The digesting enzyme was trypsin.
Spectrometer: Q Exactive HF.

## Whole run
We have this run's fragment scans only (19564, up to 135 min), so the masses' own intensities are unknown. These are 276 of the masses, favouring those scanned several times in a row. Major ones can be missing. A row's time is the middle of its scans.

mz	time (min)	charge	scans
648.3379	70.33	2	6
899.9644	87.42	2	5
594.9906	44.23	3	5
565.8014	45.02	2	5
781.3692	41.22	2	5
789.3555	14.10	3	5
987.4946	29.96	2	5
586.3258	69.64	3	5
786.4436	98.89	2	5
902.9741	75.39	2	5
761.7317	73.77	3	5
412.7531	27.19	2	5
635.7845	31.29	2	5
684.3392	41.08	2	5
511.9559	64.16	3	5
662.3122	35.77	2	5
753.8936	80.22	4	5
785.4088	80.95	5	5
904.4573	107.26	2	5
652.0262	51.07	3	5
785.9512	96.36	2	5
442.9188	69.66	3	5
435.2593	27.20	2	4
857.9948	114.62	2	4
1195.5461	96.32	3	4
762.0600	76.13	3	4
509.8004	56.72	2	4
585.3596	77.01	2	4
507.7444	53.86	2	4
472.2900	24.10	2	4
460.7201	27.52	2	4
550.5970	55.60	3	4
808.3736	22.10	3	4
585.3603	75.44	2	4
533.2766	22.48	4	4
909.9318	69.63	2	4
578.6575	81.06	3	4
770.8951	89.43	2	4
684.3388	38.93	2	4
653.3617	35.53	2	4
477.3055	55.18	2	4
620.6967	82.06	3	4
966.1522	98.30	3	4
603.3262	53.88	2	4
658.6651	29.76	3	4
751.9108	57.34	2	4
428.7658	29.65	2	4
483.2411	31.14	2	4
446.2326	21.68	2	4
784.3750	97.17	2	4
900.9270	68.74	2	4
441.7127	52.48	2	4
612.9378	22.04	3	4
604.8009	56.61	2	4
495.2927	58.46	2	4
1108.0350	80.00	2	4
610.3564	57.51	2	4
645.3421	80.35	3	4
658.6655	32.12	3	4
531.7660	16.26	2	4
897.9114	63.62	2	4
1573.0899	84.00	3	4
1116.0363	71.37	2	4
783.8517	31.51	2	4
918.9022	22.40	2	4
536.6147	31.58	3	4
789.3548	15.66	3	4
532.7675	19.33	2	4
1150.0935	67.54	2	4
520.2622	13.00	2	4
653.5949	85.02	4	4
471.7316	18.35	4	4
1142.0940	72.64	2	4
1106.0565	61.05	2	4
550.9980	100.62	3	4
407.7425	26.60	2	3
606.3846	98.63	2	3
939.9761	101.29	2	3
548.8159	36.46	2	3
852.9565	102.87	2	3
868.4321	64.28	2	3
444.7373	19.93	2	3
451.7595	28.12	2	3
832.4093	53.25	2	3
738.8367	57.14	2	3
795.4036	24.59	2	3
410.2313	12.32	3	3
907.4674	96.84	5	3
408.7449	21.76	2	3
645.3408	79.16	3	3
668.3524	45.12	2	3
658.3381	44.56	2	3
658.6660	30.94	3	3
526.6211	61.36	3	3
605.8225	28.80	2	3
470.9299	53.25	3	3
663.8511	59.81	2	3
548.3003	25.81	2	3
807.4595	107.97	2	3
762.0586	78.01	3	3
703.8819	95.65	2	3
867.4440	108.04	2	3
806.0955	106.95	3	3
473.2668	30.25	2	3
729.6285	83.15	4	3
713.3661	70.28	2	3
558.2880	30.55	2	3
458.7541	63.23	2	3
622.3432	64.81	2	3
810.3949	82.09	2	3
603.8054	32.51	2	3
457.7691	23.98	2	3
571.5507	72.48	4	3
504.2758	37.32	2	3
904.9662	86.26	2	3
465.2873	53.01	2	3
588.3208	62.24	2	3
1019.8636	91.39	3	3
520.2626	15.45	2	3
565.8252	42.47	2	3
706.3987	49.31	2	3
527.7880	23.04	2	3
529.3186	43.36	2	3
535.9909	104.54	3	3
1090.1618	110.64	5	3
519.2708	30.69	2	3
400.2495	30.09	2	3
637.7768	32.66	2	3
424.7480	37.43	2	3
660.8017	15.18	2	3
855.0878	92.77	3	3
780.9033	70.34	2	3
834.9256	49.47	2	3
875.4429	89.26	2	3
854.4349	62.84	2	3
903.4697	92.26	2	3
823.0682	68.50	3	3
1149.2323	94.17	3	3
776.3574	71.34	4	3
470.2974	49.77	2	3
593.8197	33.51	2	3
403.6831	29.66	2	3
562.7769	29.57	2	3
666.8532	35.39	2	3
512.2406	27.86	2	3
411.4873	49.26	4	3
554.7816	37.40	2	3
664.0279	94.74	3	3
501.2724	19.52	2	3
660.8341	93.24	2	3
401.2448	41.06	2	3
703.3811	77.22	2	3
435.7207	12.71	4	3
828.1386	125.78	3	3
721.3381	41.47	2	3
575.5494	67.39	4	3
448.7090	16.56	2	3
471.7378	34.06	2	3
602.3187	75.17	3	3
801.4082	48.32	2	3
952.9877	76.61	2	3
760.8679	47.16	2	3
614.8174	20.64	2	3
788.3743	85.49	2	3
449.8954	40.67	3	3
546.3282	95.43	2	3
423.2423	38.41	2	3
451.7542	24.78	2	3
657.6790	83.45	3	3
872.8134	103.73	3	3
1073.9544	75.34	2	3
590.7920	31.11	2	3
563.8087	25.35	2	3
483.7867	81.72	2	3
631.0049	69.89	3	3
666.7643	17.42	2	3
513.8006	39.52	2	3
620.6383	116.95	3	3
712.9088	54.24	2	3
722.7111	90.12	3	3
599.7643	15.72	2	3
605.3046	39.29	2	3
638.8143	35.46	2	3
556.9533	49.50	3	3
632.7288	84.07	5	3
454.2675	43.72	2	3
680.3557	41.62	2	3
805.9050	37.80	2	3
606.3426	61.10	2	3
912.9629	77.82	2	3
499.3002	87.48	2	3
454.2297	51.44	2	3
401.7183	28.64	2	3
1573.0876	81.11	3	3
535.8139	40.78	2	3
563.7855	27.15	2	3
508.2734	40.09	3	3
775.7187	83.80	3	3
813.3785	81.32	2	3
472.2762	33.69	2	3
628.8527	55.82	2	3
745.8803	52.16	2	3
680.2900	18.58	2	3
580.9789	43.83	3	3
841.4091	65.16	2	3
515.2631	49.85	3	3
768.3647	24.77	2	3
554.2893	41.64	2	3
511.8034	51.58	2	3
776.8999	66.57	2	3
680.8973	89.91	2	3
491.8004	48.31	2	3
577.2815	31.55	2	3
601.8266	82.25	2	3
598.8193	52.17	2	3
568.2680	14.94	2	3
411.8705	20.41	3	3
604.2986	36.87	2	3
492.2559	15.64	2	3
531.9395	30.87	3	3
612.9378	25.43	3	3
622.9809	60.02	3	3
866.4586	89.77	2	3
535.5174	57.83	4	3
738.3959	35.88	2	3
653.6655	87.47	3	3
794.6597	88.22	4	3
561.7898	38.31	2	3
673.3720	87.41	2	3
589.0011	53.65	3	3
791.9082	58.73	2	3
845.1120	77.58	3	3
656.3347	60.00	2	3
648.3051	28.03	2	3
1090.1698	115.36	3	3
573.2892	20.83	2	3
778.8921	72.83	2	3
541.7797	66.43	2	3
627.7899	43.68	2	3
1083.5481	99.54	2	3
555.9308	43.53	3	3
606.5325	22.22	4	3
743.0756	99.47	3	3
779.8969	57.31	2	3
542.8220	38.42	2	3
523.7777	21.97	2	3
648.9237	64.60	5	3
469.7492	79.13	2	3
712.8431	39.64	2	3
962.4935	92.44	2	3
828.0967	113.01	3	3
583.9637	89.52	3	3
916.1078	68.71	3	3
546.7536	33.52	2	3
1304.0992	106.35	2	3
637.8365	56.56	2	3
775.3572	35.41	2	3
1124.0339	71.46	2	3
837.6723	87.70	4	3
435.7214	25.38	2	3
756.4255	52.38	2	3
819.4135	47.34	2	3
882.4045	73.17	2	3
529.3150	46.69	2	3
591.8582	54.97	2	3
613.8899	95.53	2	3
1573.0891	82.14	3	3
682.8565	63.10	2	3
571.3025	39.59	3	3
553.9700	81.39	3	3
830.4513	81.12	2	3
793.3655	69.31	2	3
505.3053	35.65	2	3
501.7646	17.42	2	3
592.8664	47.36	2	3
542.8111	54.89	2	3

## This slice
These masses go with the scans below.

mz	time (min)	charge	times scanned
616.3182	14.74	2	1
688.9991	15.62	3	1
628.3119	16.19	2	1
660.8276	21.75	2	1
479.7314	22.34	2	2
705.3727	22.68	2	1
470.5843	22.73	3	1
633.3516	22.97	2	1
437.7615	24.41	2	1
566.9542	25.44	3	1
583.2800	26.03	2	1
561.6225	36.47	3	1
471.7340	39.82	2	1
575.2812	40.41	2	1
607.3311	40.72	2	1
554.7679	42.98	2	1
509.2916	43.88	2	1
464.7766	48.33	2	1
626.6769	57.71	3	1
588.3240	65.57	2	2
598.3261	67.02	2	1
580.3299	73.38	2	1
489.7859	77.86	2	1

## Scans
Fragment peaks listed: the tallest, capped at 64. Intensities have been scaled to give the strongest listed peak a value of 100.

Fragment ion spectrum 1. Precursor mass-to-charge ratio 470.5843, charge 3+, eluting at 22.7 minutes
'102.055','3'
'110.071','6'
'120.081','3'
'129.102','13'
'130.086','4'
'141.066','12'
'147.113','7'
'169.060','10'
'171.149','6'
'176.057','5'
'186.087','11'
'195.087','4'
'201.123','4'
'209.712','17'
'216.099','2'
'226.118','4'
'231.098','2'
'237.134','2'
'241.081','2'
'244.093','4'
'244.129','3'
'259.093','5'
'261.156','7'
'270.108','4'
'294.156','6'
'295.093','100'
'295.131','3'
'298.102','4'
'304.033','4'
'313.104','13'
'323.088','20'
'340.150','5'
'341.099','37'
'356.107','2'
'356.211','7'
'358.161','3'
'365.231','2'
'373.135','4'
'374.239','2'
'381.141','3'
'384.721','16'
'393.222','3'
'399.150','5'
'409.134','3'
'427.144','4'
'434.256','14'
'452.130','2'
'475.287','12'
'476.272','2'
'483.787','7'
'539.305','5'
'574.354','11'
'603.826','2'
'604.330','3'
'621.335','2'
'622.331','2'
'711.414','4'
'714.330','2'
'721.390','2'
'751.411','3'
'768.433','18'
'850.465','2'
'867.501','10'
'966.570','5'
Fragment annotation:
102.055,Imm-E
110.071,Imm-H
129.102,y(1)-18
130.086,y(1)-17
147.113,y(1)
169.060,b(2)-17
186.087,b(2)
244.129,y(2)-17
261.156,y(2)
294.156,int(VGH)
298.102,b(3)-17
340.150,int(EEV-18)
356.211,y(6)^2
358.161,int(EEV)
373.135,int(NEE)
374.239,y(3)
384.721,y(7)^2
393.222,int(VVGH)
427.144,b(4)-17
434.256,y(8)^2
475.287,y(4)
483.787,y(9)^2
539.305,y(10)-18^2
574.354,y(5)
603.826,y(11)-18^2
604.330,y(11)-18^2 M+1
711.414,y(6)
751.411,y(7)-17
768.433,y(7)
867.501,y(8)
966.570,y(9)
Likeliest peptide: ANEEVVGHVTLNK
Match probability: 0.99
Close rivals: nothing close

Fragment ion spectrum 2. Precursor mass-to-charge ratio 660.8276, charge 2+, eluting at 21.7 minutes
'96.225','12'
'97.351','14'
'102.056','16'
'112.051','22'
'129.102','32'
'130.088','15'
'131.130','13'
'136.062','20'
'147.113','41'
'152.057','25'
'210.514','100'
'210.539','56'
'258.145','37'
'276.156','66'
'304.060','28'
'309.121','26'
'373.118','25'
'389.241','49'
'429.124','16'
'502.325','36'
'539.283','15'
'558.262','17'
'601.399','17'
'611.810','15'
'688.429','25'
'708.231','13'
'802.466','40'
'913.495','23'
Fragment annotation:
102.056,a(1)
129.102,y(1)-18
130.088,y(1)-17
147.113,y(1)
258.145,y(2)-18
276.156,y(2)
373.118,b(3)-18
389.241,y(3)
502.325,y(4)
539.283,y(9)^2
601.399,y(5)
688.429,y(6)
802.466,y(7)
913.495,y(8)-17
Likeliest peptide: ENM[Oxidation]QNSVLIEK
Match probability: 0.99
Close rivals: nothing close

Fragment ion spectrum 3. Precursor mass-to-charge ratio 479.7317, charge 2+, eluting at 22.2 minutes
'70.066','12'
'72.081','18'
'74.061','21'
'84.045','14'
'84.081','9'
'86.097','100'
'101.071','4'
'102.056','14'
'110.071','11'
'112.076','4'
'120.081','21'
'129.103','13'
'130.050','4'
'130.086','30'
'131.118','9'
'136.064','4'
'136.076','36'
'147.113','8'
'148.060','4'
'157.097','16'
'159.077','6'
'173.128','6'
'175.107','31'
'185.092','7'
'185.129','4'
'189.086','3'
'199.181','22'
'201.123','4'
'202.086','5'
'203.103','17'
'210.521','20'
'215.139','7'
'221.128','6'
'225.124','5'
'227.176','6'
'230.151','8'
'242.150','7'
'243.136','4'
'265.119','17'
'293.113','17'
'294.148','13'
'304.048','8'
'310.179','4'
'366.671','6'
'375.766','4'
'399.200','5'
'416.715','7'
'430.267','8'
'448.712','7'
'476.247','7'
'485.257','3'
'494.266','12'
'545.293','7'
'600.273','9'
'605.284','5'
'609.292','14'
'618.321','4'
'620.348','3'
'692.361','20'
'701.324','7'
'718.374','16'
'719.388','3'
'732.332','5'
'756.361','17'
Fragment annotation:
74.061,a(1)
84.081,Imm-K-17
86.097,Imm-L/I
120.081,Imm-F
129.103,y(1)-18
130.086,y(1)-17
147.113,y(1)
175.107,a(2)
185.092,b(2)-18
203.103,b(2)
230.151,y(2)-64
294.148,y(2)
430.267,y(4)-64
494.266,y(4)
545.293,y(5)-64
609.292,y(5)
692.361,y(6)-64
756.361,y(6)
Likeliest peptide: TTFDSIM[Oxidation]K
Match probability: 0.99
Close rivals: nothing close

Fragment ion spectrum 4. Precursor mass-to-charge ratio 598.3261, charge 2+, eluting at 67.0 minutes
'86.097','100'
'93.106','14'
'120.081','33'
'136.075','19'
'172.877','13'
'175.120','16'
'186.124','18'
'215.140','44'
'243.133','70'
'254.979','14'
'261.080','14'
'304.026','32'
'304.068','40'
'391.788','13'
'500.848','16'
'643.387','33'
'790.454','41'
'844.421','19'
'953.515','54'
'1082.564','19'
Fragment annotation:
86.097,Imm-L/I
120.081,Imm-F
136.075,Imm-Y
175.120,y(1)
215.140,a(2)
243.133,b(2)
643.387,y(5)
790.454,y(6)
953.515,y(7)
1082.564,y(8)
Likeliest peptide: IEYFQNLIR
Match probability: 0.99
Close rivals: nothing close

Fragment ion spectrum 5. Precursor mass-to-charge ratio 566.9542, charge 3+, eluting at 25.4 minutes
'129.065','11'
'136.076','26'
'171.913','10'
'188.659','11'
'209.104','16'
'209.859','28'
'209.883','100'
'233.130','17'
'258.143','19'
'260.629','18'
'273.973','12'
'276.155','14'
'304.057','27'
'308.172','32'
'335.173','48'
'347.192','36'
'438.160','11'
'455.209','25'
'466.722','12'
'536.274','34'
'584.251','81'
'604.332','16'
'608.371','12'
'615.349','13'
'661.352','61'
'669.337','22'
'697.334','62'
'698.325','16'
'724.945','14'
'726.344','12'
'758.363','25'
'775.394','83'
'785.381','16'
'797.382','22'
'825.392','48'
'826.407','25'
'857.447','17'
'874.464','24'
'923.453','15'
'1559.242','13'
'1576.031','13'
Fragment annotation:
209.104,b(2)
258.143,y(2)-18
276.155,y(2)
308.172,b(3)
347.192,y(3)
455.209,b(4)
584.251,b(5)
604.332,y(6)
661.352,y(7)
669.337,a(6)
697.334,b(6)
758.363,y(8)-17
775.394,y(8)
825.392,b(7)
874.464,y(9)
Likeliest peptide: AHVM[Oxidation]EIQVNGGSIAEK
Match probability: 0.99
Close rivals: nothing close

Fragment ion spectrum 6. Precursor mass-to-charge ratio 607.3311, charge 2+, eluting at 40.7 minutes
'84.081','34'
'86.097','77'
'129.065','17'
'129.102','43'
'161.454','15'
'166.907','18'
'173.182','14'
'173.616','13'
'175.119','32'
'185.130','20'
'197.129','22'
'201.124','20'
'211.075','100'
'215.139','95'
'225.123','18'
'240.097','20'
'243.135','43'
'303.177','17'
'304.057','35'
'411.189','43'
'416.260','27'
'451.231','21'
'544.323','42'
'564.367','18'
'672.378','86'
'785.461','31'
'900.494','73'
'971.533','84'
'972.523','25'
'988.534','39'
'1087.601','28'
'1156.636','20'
Fragment annotation:
86.097,Imm-L/I
175.119,y(1)
185.130,int(LA)
215.139,a(2)
225.123,b(2)-18
243.135,b(2)
303.177,y(2)
411.189,b(4)-18
416.260,y(3)
544.323,y(4)
672.378,y(5)
785.461,y(6)
900.494,y(7)
971.533,y(8)
Likeliest peptide: ELADIQQLQR
Match probability: 0.99
Close rivals: nothing close

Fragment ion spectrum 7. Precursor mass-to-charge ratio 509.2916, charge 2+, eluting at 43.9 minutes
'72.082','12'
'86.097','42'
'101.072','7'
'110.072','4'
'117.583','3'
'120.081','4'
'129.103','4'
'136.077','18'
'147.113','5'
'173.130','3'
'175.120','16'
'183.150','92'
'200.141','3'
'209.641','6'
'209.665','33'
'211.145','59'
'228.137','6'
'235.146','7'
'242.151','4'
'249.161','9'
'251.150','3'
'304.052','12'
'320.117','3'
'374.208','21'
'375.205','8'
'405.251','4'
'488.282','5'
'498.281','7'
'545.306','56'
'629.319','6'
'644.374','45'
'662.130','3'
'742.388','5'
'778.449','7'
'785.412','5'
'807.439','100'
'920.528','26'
Fragment annotation:
72.082,Imm-V
86.097,Imm-L/I
136.077,Imm-Y
175.120,y(1)
183.150,a(2)
211.145,b(2)
242.151,int(GLA)
374.208,b(3)
488.282,y(4)
545.306,y(5)
644.374,y(6)
807.439,y(7)
920.528,y(8)
Likeliest peptide: PLYVGLAER
Match probability: 0.99
Close rivals: nothing close

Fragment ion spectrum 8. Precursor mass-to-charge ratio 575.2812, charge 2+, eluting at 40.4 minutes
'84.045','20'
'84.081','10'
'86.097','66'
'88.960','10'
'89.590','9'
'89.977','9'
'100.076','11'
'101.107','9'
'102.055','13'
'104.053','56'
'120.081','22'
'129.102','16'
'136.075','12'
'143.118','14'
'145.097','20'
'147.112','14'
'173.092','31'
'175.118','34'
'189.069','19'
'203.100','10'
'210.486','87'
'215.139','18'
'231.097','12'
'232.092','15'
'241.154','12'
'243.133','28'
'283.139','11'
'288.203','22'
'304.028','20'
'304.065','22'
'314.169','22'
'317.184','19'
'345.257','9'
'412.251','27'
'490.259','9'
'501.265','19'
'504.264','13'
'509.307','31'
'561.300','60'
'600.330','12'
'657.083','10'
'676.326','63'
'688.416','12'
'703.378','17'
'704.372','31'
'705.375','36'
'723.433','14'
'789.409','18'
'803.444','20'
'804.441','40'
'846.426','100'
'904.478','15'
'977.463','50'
Fragment annotation:
84.045,Imm-E-18
86.097,Imm-L/I
102.055,Imm-E
104.053,Imm-M
145.097,a(2)
173.092,b(2)
175.118,y(1)
561.300,y(5)
676.326,y(6)
789.409,y(7)
846.426,y(8)
977.463,y(9)
Likeliest peptide: ATMGLDGLSER
Match probability: 0.99
Close rivals: nothing close

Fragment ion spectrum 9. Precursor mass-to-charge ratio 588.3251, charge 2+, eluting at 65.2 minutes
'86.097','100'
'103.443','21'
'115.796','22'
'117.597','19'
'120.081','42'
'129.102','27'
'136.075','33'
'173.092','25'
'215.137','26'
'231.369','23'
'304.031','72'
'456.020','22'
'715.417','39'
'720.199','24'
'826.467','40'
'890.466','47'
Fragment annotation:
86.097,Imm-L/I
173.092,b(2)
890.466,y(8)
Likeliest peptide: TAIEAAAM[Oxidation]LLR
Match probability: 0.60
Close rivals: something unlisted (0.40)

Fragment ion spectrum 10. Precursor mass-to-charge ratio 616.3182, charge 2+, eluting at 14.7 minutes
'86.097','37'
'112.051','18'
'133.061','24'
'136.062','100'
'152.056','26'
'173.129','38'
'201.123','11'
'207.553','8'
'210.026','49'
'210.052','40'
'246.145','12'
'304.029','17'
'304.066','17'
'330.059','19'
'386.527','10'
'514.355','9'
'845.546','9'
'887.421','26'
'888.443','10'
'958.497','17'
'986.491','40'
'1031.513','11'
Fragment annotation:
86.097,Imm-L/I
133.061,y(1)
173.129,a(2)
201.123,b(2)
246.145,y(2)
887.421,b(8)
958.497,a(9)
986.491,b(9)
1031.513,y(9)
Likeliest peptide: TVETRDGQVIN
Match probability: 0.80
Close rivals: something unlisted (0.20)

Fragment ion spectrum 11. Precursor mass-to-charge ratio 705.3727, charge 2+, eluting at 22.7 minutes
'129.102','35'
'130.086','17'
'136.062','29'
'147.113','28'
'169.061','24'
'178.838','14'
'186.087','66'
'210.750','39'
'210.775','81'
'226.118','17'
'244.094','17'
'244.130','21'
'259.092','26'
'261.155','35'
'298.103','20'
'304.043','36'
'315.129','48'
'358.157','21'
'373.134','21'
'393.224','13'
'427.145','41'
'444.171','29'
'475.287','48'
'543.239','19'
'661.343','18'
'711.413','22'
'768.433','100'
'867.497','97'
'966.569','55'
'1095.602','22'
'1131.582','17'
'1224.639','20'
The same neutral mass as scan 1, at another charge and at about the same time. Recurring here: that scan's b(2), y(1), y(2), y(4), y(6), y(7), y(8) and y(9).
Fragment annotation:
129.102,y(1)-18
130.086,y(1)-17
147.113,y(1)
169.061,b(2)-17
186.087,b(2)
244.094,int(NE)
244.130,y(2)-17
259.092,int(EE)
261.155,y(2)
298.103,b(3)-17
315.129,b(3)
358.157,int(EEV)
373.134,int(NEE)
393.224,int(VVGH)
427.145,b(4)-17
444.171,b(4)
475.287,y(4)
543.239,b(5)
661.343,y(12)-17^2
711.413,y(6)
768.433,y(7)
867.497,y(8)
966.569,y(9)
1095.602,y(10)
1131.582,b(11)-18
Likeliest peptide: ANEEVVGHVTLNK
Match probability: 0.99
Close rivals: nothing close

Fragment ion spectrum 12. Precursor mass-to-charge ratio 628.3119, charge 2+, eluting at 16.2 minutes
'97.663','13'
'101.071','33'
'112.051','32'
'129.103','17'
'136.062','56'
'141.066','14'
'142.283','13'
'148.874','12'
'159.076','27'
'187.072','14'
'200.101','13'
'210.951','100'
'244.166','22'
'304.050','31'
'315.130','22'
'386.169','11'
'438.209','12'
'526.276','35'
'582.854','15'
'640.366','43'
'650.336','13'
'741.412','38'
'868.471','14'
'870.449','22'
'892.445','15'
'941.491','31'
Fragment annotation:
101.071,Imm-Q
129.103,y(1)-18
159.076,a(2)
187.072,b(2)
244.166,y(2)
315.130,b(3)
386.169,b(4)
526.276,y(10)-18^2
640.366,y(6)
741.412,y(7)
870.449,y(8)
941.491,y(9)
Likeliest peptide: GEQAETPVEAPK
Match probability: 0.99
Close rivals: nothing close

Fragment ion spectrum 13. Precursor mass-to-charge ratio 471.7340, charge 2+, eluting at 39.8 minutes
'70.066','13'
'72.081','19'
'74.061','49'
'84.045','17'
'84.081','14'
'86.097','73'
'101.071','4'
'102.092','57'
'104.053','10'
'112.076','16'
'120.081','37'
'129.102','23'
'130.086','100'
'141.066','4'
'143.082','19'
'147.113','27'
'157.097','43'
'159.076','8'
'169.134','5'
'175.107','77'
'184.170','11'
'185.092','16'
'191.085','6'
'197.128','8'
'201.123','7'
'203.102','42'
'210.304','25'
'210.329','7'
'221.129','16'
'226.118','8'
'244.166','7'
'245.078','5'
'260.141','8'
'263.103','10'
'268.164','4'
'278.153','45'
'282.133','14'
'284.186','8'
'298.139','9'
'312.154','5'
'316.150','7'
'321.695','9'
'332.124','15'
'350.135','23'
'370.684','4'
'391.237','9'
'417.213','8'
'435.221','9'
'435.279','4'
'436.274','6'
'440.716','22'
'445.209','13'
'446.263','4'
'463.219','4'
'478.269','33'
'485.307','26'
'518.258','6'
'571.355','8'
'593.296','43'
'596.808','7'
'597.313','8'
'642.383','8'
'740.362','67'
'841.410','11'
Against scan 3, this peptide measures about 16.00 Da lighter. The peaks in common include scan 3's b(2) and y(1). Moved by the same mass: that scan's y(2) to 278.153, y(4) to 478.269, y(5) to 593.296, y(6) to 740.362.
Fragment annotation:
74.061,a(1)
84.081,Imm-K-17
86.097,Imm-L/I
104.053,Imm-M
120.081,Imm-F
129.102,y(1)-18
130.086,y(1)-17
147.113,y(1)
175.107,a(2)
185.092,b(2)-18
201.123,int(SI)
203.102,b(2)
260.141,y(2)-18
263.103,int(FD)
278.153,y(2)
298.139,int(DSI-18)
316.150,int(DSI)
332.124,int(FDS-18)
350.135,int(FDS)
370.684,y(6)^2
391.237,y(3)
463.219,precursor-17^2
478.269,y(4)
593.296,y(5)
740.362,y(6)
841.410,y(7)
Likeliest peptide: TTFDSIMK
Match probability: 0.99
Close rivals: nothing close

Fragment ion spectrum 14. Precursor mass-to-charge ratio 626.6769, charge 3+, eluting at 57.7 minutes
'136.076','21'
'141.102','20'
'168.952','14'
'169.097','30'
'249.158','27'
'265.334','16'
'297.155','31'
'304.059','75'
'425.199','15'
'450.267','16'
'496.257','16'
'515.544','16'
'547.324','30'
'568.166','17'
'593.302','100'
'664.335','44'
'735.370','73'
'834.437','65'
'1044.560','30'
Fragment annotation:
136.076,Imm-Y
141.102,int(PA-28)
169.097,int(PA)
297.155,y(5)^2
450.267,int(PPAAI)
496.257,y(4)
547.324,b(6)
593.302,y(5)
664.335,y(6)
735.370,y(7)
834.437,y(8)
1044.560,b(11)
Likeliest peptide: PLPPAAIESPAVAAPAYSR
Match probability: 0.90
Close rivals: nothing close

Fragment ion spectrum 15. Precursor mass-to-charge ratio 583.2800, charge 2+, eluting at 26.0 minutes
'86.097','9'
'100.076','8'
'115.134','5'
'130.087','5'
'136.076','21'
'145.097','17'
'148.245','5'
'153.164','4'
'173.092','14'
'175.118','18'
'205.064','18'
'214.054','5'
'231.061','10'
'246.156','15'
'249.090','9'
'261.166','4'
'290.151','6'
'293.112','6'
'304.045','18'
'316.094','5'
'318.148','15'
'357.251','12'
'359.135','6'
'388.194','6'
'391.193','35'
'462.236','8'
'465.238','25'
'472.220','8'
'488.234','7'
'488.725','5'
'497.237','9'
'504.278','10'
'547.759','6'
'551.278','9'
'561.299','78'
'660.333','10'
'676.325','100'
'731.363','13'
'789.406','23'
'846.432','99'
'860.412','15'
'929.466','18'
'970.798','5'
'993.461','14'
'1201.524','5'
Relative to scan 8, this peptide measures about 16.00 Da heavier. The peaks in common include that scan's b(2), y(1), y(5), y(6), y(7) and y(8). Moved by the same mass: scan 8's y(9) to 993.461.
Fragment annotation:
86.097,Imm-L/I
145.097,a(2)
173.092,b(2)
175.118,y(1)
205.064,int(M[Oxidation]G)
249.090,int(TM[Oxidation])
318.148,int(M[Oxidation]GL)
359.135,b(4)-18
391.193,y(3)
465.238,y(9)-64^2
472.220,b(5)-18
488.234,y(9)-18^2
488.725,y(9)-17^2
497.237,y(9)^2
504.278,y(4)
547.759,y(10)^2
551.278,precursor-64^2
561.299,y(5)
676.325,y(6)
789.406,y(7)
846.432,y(8)
929.466,y(9)-64
993.461,y(9)
Likeliest peptide: ATM[Oxidation]GLDGLSER
Match probability: 0.99
Close rivals: nothing close

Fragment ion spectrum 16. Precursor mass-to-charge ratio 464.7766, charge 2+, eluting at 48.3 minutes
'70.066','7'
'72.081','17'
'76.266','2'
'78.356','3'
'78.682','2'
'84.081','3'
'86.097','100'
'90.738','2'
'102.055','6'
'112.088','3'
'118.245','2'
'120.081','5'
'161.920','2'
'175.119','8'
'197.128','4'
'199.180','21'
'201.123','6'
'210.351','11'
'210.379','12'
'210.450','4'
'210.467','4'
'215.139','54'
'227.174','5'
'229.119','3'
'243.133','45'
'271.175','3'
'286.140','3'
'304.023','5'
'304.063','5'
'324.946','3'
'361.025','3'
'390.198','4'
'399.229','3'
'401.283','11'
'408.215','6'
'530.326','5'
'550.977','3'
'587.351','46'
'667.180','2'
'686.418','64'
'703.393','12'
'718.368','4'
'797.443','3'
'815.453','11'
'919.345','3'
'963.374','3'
Fragment annotation:
72.081,Imm-V
86.097,Imm-L/I
102.055,Imm-E
112.088,Imm-R-17
175.119,y(1)
199.180,int(II-28)
201.123,int(EV-28)
215.139,a(2)
227.174,int(II)
229.119,int(EV)
243.133,b(2)
271.175,y(2)-17
286.140,int(EVG)
399.229,b(4)
401.283,y(3)
530.326,y(4)
587.351,y(5)
686.418,y(6)
797.443,y(7)-18
815.453,y(7)
Likeliest peptide: LEVGEIIR
Match probability: 0.99
Close rivals: nothing close

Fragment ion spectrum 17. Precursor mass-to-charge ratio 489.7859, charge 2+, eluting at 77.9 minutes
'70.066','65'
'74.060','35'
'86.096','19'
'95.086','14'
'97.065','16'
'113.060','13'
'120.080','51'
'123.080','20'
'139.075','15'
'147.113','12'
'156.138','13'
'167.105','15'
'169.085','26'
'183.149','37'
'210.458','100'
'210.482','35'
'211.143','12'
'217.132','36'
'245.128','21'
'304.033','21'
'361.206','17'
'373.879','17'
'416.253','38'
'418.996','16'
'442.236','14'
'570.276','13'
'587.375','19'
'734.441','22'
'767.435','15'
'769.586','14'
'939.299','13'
Fragment annotation:
70.066,Imm-P
86.096,Imm-L/I
120.080,Imm-F
147.113,y(1)
217.132,a(2)
245.128,b(2)
361.206,y(3)
416.253,y(7)^2
587.375,y(5)
734.441,y(6)
Likeliest peptide: FPFLLVDK
Match probability: 0.99
Close rivals: nothing close

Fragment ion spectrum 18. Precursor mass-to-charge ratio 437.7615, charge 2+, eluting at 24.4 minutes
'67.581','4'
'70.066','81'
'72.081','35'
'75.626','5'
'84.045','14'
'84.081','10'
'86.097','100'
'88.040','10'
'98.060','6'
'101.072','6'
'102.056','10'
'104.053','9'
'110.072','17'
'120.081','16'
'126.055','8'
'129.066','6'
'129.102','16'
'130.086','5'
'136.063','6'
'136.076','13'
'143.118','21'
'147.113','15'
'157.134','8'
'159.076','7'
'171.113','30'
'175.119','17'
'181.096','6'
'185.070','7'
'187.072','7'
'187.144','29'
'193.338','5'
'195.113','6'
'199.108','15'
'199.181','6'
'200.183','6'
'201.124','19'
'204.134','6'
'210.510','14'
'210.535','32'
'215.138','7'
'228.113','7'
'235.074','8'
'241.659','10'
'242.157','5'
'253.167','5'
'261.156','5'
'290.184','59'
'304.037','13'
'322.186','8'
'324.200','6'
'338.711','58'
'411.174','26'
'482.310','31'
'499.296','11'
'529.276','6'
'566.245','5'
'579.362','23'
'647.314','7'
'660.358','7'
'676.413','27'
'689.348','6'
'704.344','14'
Fragment annotation:
70.066,Imm-P
86.097,Imm-L/I
171.113,a(2)
175.119,y(1)
181.096,b(2)-18
195.113,int(PP)
199.108,b(2)
241.659,y(4)^2
290.184,y(5)^2
338.711,y(6)^2
482.310,y(4)
579.362,y(5)
676.413,y(6)
Likeliest peptide: PTPPPLPR
Match probability: 0.50
Close rivals: TPPPPPLR (0.10); something unlisted (0.40)

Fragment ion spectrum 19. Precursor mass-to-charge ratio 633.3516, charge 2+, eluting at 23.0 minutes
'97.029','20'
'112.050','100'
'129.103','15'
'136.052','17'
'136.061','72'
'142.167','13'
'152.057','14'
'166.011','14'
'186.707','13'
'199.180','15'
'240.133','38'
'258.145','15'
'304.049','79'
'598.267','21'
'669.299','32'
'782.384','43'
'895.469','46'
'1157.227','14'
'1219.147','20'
Fragment annotation:
240.133,b(3)-18
258.145,b(3)
598.267,y(5)
669.299,y(6)
782.384,y(7)
895.469,y(8)
Likeliest peptide: GTVIIIANHGDR
Match probability: 0.90
Close rivals: nothing close

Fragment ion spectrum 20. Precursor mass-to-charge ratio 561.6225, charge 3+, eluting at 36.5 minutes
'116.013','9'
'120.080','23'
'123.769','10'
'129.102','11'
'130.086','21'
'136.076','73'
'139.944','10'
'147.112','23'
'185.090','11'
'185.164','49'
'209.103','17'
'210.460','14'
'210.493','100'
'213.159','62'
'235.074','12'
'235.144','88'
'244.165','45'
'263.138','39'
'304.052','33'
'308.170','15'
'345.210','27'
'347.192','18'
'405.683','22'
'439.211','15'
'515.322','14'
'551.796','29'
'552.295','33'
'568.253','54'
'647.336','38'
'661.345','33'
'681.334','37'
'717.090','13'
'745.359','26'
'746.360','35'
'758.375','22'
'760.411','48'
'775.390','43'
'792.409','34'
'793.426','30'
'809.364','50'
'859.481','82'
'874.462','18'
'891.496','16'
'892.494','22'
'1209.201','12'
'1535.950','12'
Against scan 5, the neutral mass is about 16.00 Da lighter. The peaks in common include scan 5's b(2), b(3), y(3), y(7), y(8) and y(9). Shifted by that mass: scan 5's b(4) to 439.211, b(5) to 568.253, b(6) to 681.334.
Fragment annotation:
129.102,y(1)-18
130.086,y(1)-17
147.112,y(1)
209.103,b(2)
308.170,b(3)
347.192,y(3)
439.211,b(4)
568.253,b(5)
661.345,y(7)
681.334,b(6)
758.375,y(8)-17
775.390,y(8)
874.462,y(9)
Likeliest peptide: AHVMEIQVNGGSIAEK
Match probability: 0.99
Close rivals: nothing close

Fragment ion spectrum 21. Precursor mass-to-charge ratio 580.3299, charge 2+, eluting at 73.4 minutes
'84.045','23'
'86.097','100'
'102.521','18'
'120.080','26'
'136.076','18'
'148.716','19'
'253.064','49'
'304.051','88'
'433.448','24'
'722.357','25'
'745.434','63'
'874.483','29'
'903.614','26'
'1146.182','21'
Fragment annotation:
84.045,Imm-E-18
86.097,Imm-L/I
745.434,y(7)
874.483,y(8)
Likeliest peptide: TAIEAAAMLLR
Match probability: 0.60
Close rivals: something unlisted (0.40)

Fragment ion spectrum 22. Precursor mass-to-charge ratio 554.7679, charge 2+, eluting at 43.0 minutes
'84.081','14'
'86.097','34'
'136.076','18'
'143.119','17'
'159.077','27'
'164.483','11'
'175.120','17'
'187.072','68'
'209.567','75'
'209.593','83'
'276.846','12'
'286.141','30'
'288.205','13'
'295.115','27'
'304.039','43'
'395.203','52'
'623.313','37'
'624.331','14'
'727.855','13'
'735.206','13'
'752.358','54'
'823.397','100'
Fragment annotation:
86.097,Imm-L/I
136.076,Imm-Y
159.077,a(2)
175.120,y(1)
187.072,b(2)
286.141,b(3)
395.203,y(3)
623.313,y(5)
752.358,y(6)
823.397,y(7)
Likeliest peptide: DAVAELDGYR
Match probability: 0.99
Close rivals: nothing close

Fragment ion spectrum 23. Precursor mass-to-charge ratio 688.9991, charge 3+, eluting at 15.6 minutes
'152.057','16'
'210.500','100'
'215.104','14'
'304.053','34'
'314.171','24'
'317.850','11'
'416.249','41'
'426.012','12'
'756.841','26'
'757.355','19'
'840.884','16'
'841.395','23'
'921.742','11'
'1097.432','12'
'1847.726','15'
Fragment annotation:
215.104,b(2)
314.171,b(3)
416.249,y(4)
756.841,y(14)^2
840.884,y(16)^2
Likeliest peptide: VDVAPAPQHNSETSTDPATK
Match probability: 0.90
Close rivals: nothing close

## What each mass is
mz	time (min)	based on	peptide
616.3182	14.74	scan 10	TVETRDGQVIN (uncertain)
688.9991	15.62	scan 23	VDVAPAPQHNSETSTDPATK
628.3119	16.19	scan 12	GEQAETPVEAPK
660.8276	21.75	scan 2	ENM[Oxidation]QNSVLIEK
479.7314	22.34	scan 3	TTFDSIM[Oxidation]K
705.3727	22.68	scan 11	ANEEVVGHVTLNK
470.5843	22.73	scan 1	ANEEVVGHVTLNK
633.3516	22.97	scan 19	GTVIIIANHGDR
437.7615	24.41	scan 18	PTPPPLPR (uncertain)
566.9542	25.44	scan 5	AHVM[Oxidation]EIQVNGGSIAEK
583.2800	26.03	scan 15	ATM[Oxidation]GLDGLSER
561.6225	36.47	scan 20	AHVMEIQVNGGSIAEK
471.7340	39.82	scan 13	TTFDSIMK
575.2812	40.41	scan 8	ATMGLDGLSER
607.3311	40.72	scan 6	ELADIQQLQR
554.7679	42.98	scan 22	DAVAELDGYR
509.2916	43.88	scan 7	PLYVGLAER
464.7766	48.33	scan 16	LEVGEIIR
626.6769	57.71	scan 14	PLPPAAIESPAVAAPAYSR
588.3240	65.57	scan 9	TAIEAAAM[Oxidation]LLR (uncertain)
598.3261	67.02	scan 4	IEYFQNLIR
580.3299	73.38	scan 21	TAIEAAAMLLR (uncertain)
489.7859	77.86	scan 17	FPFLLVDK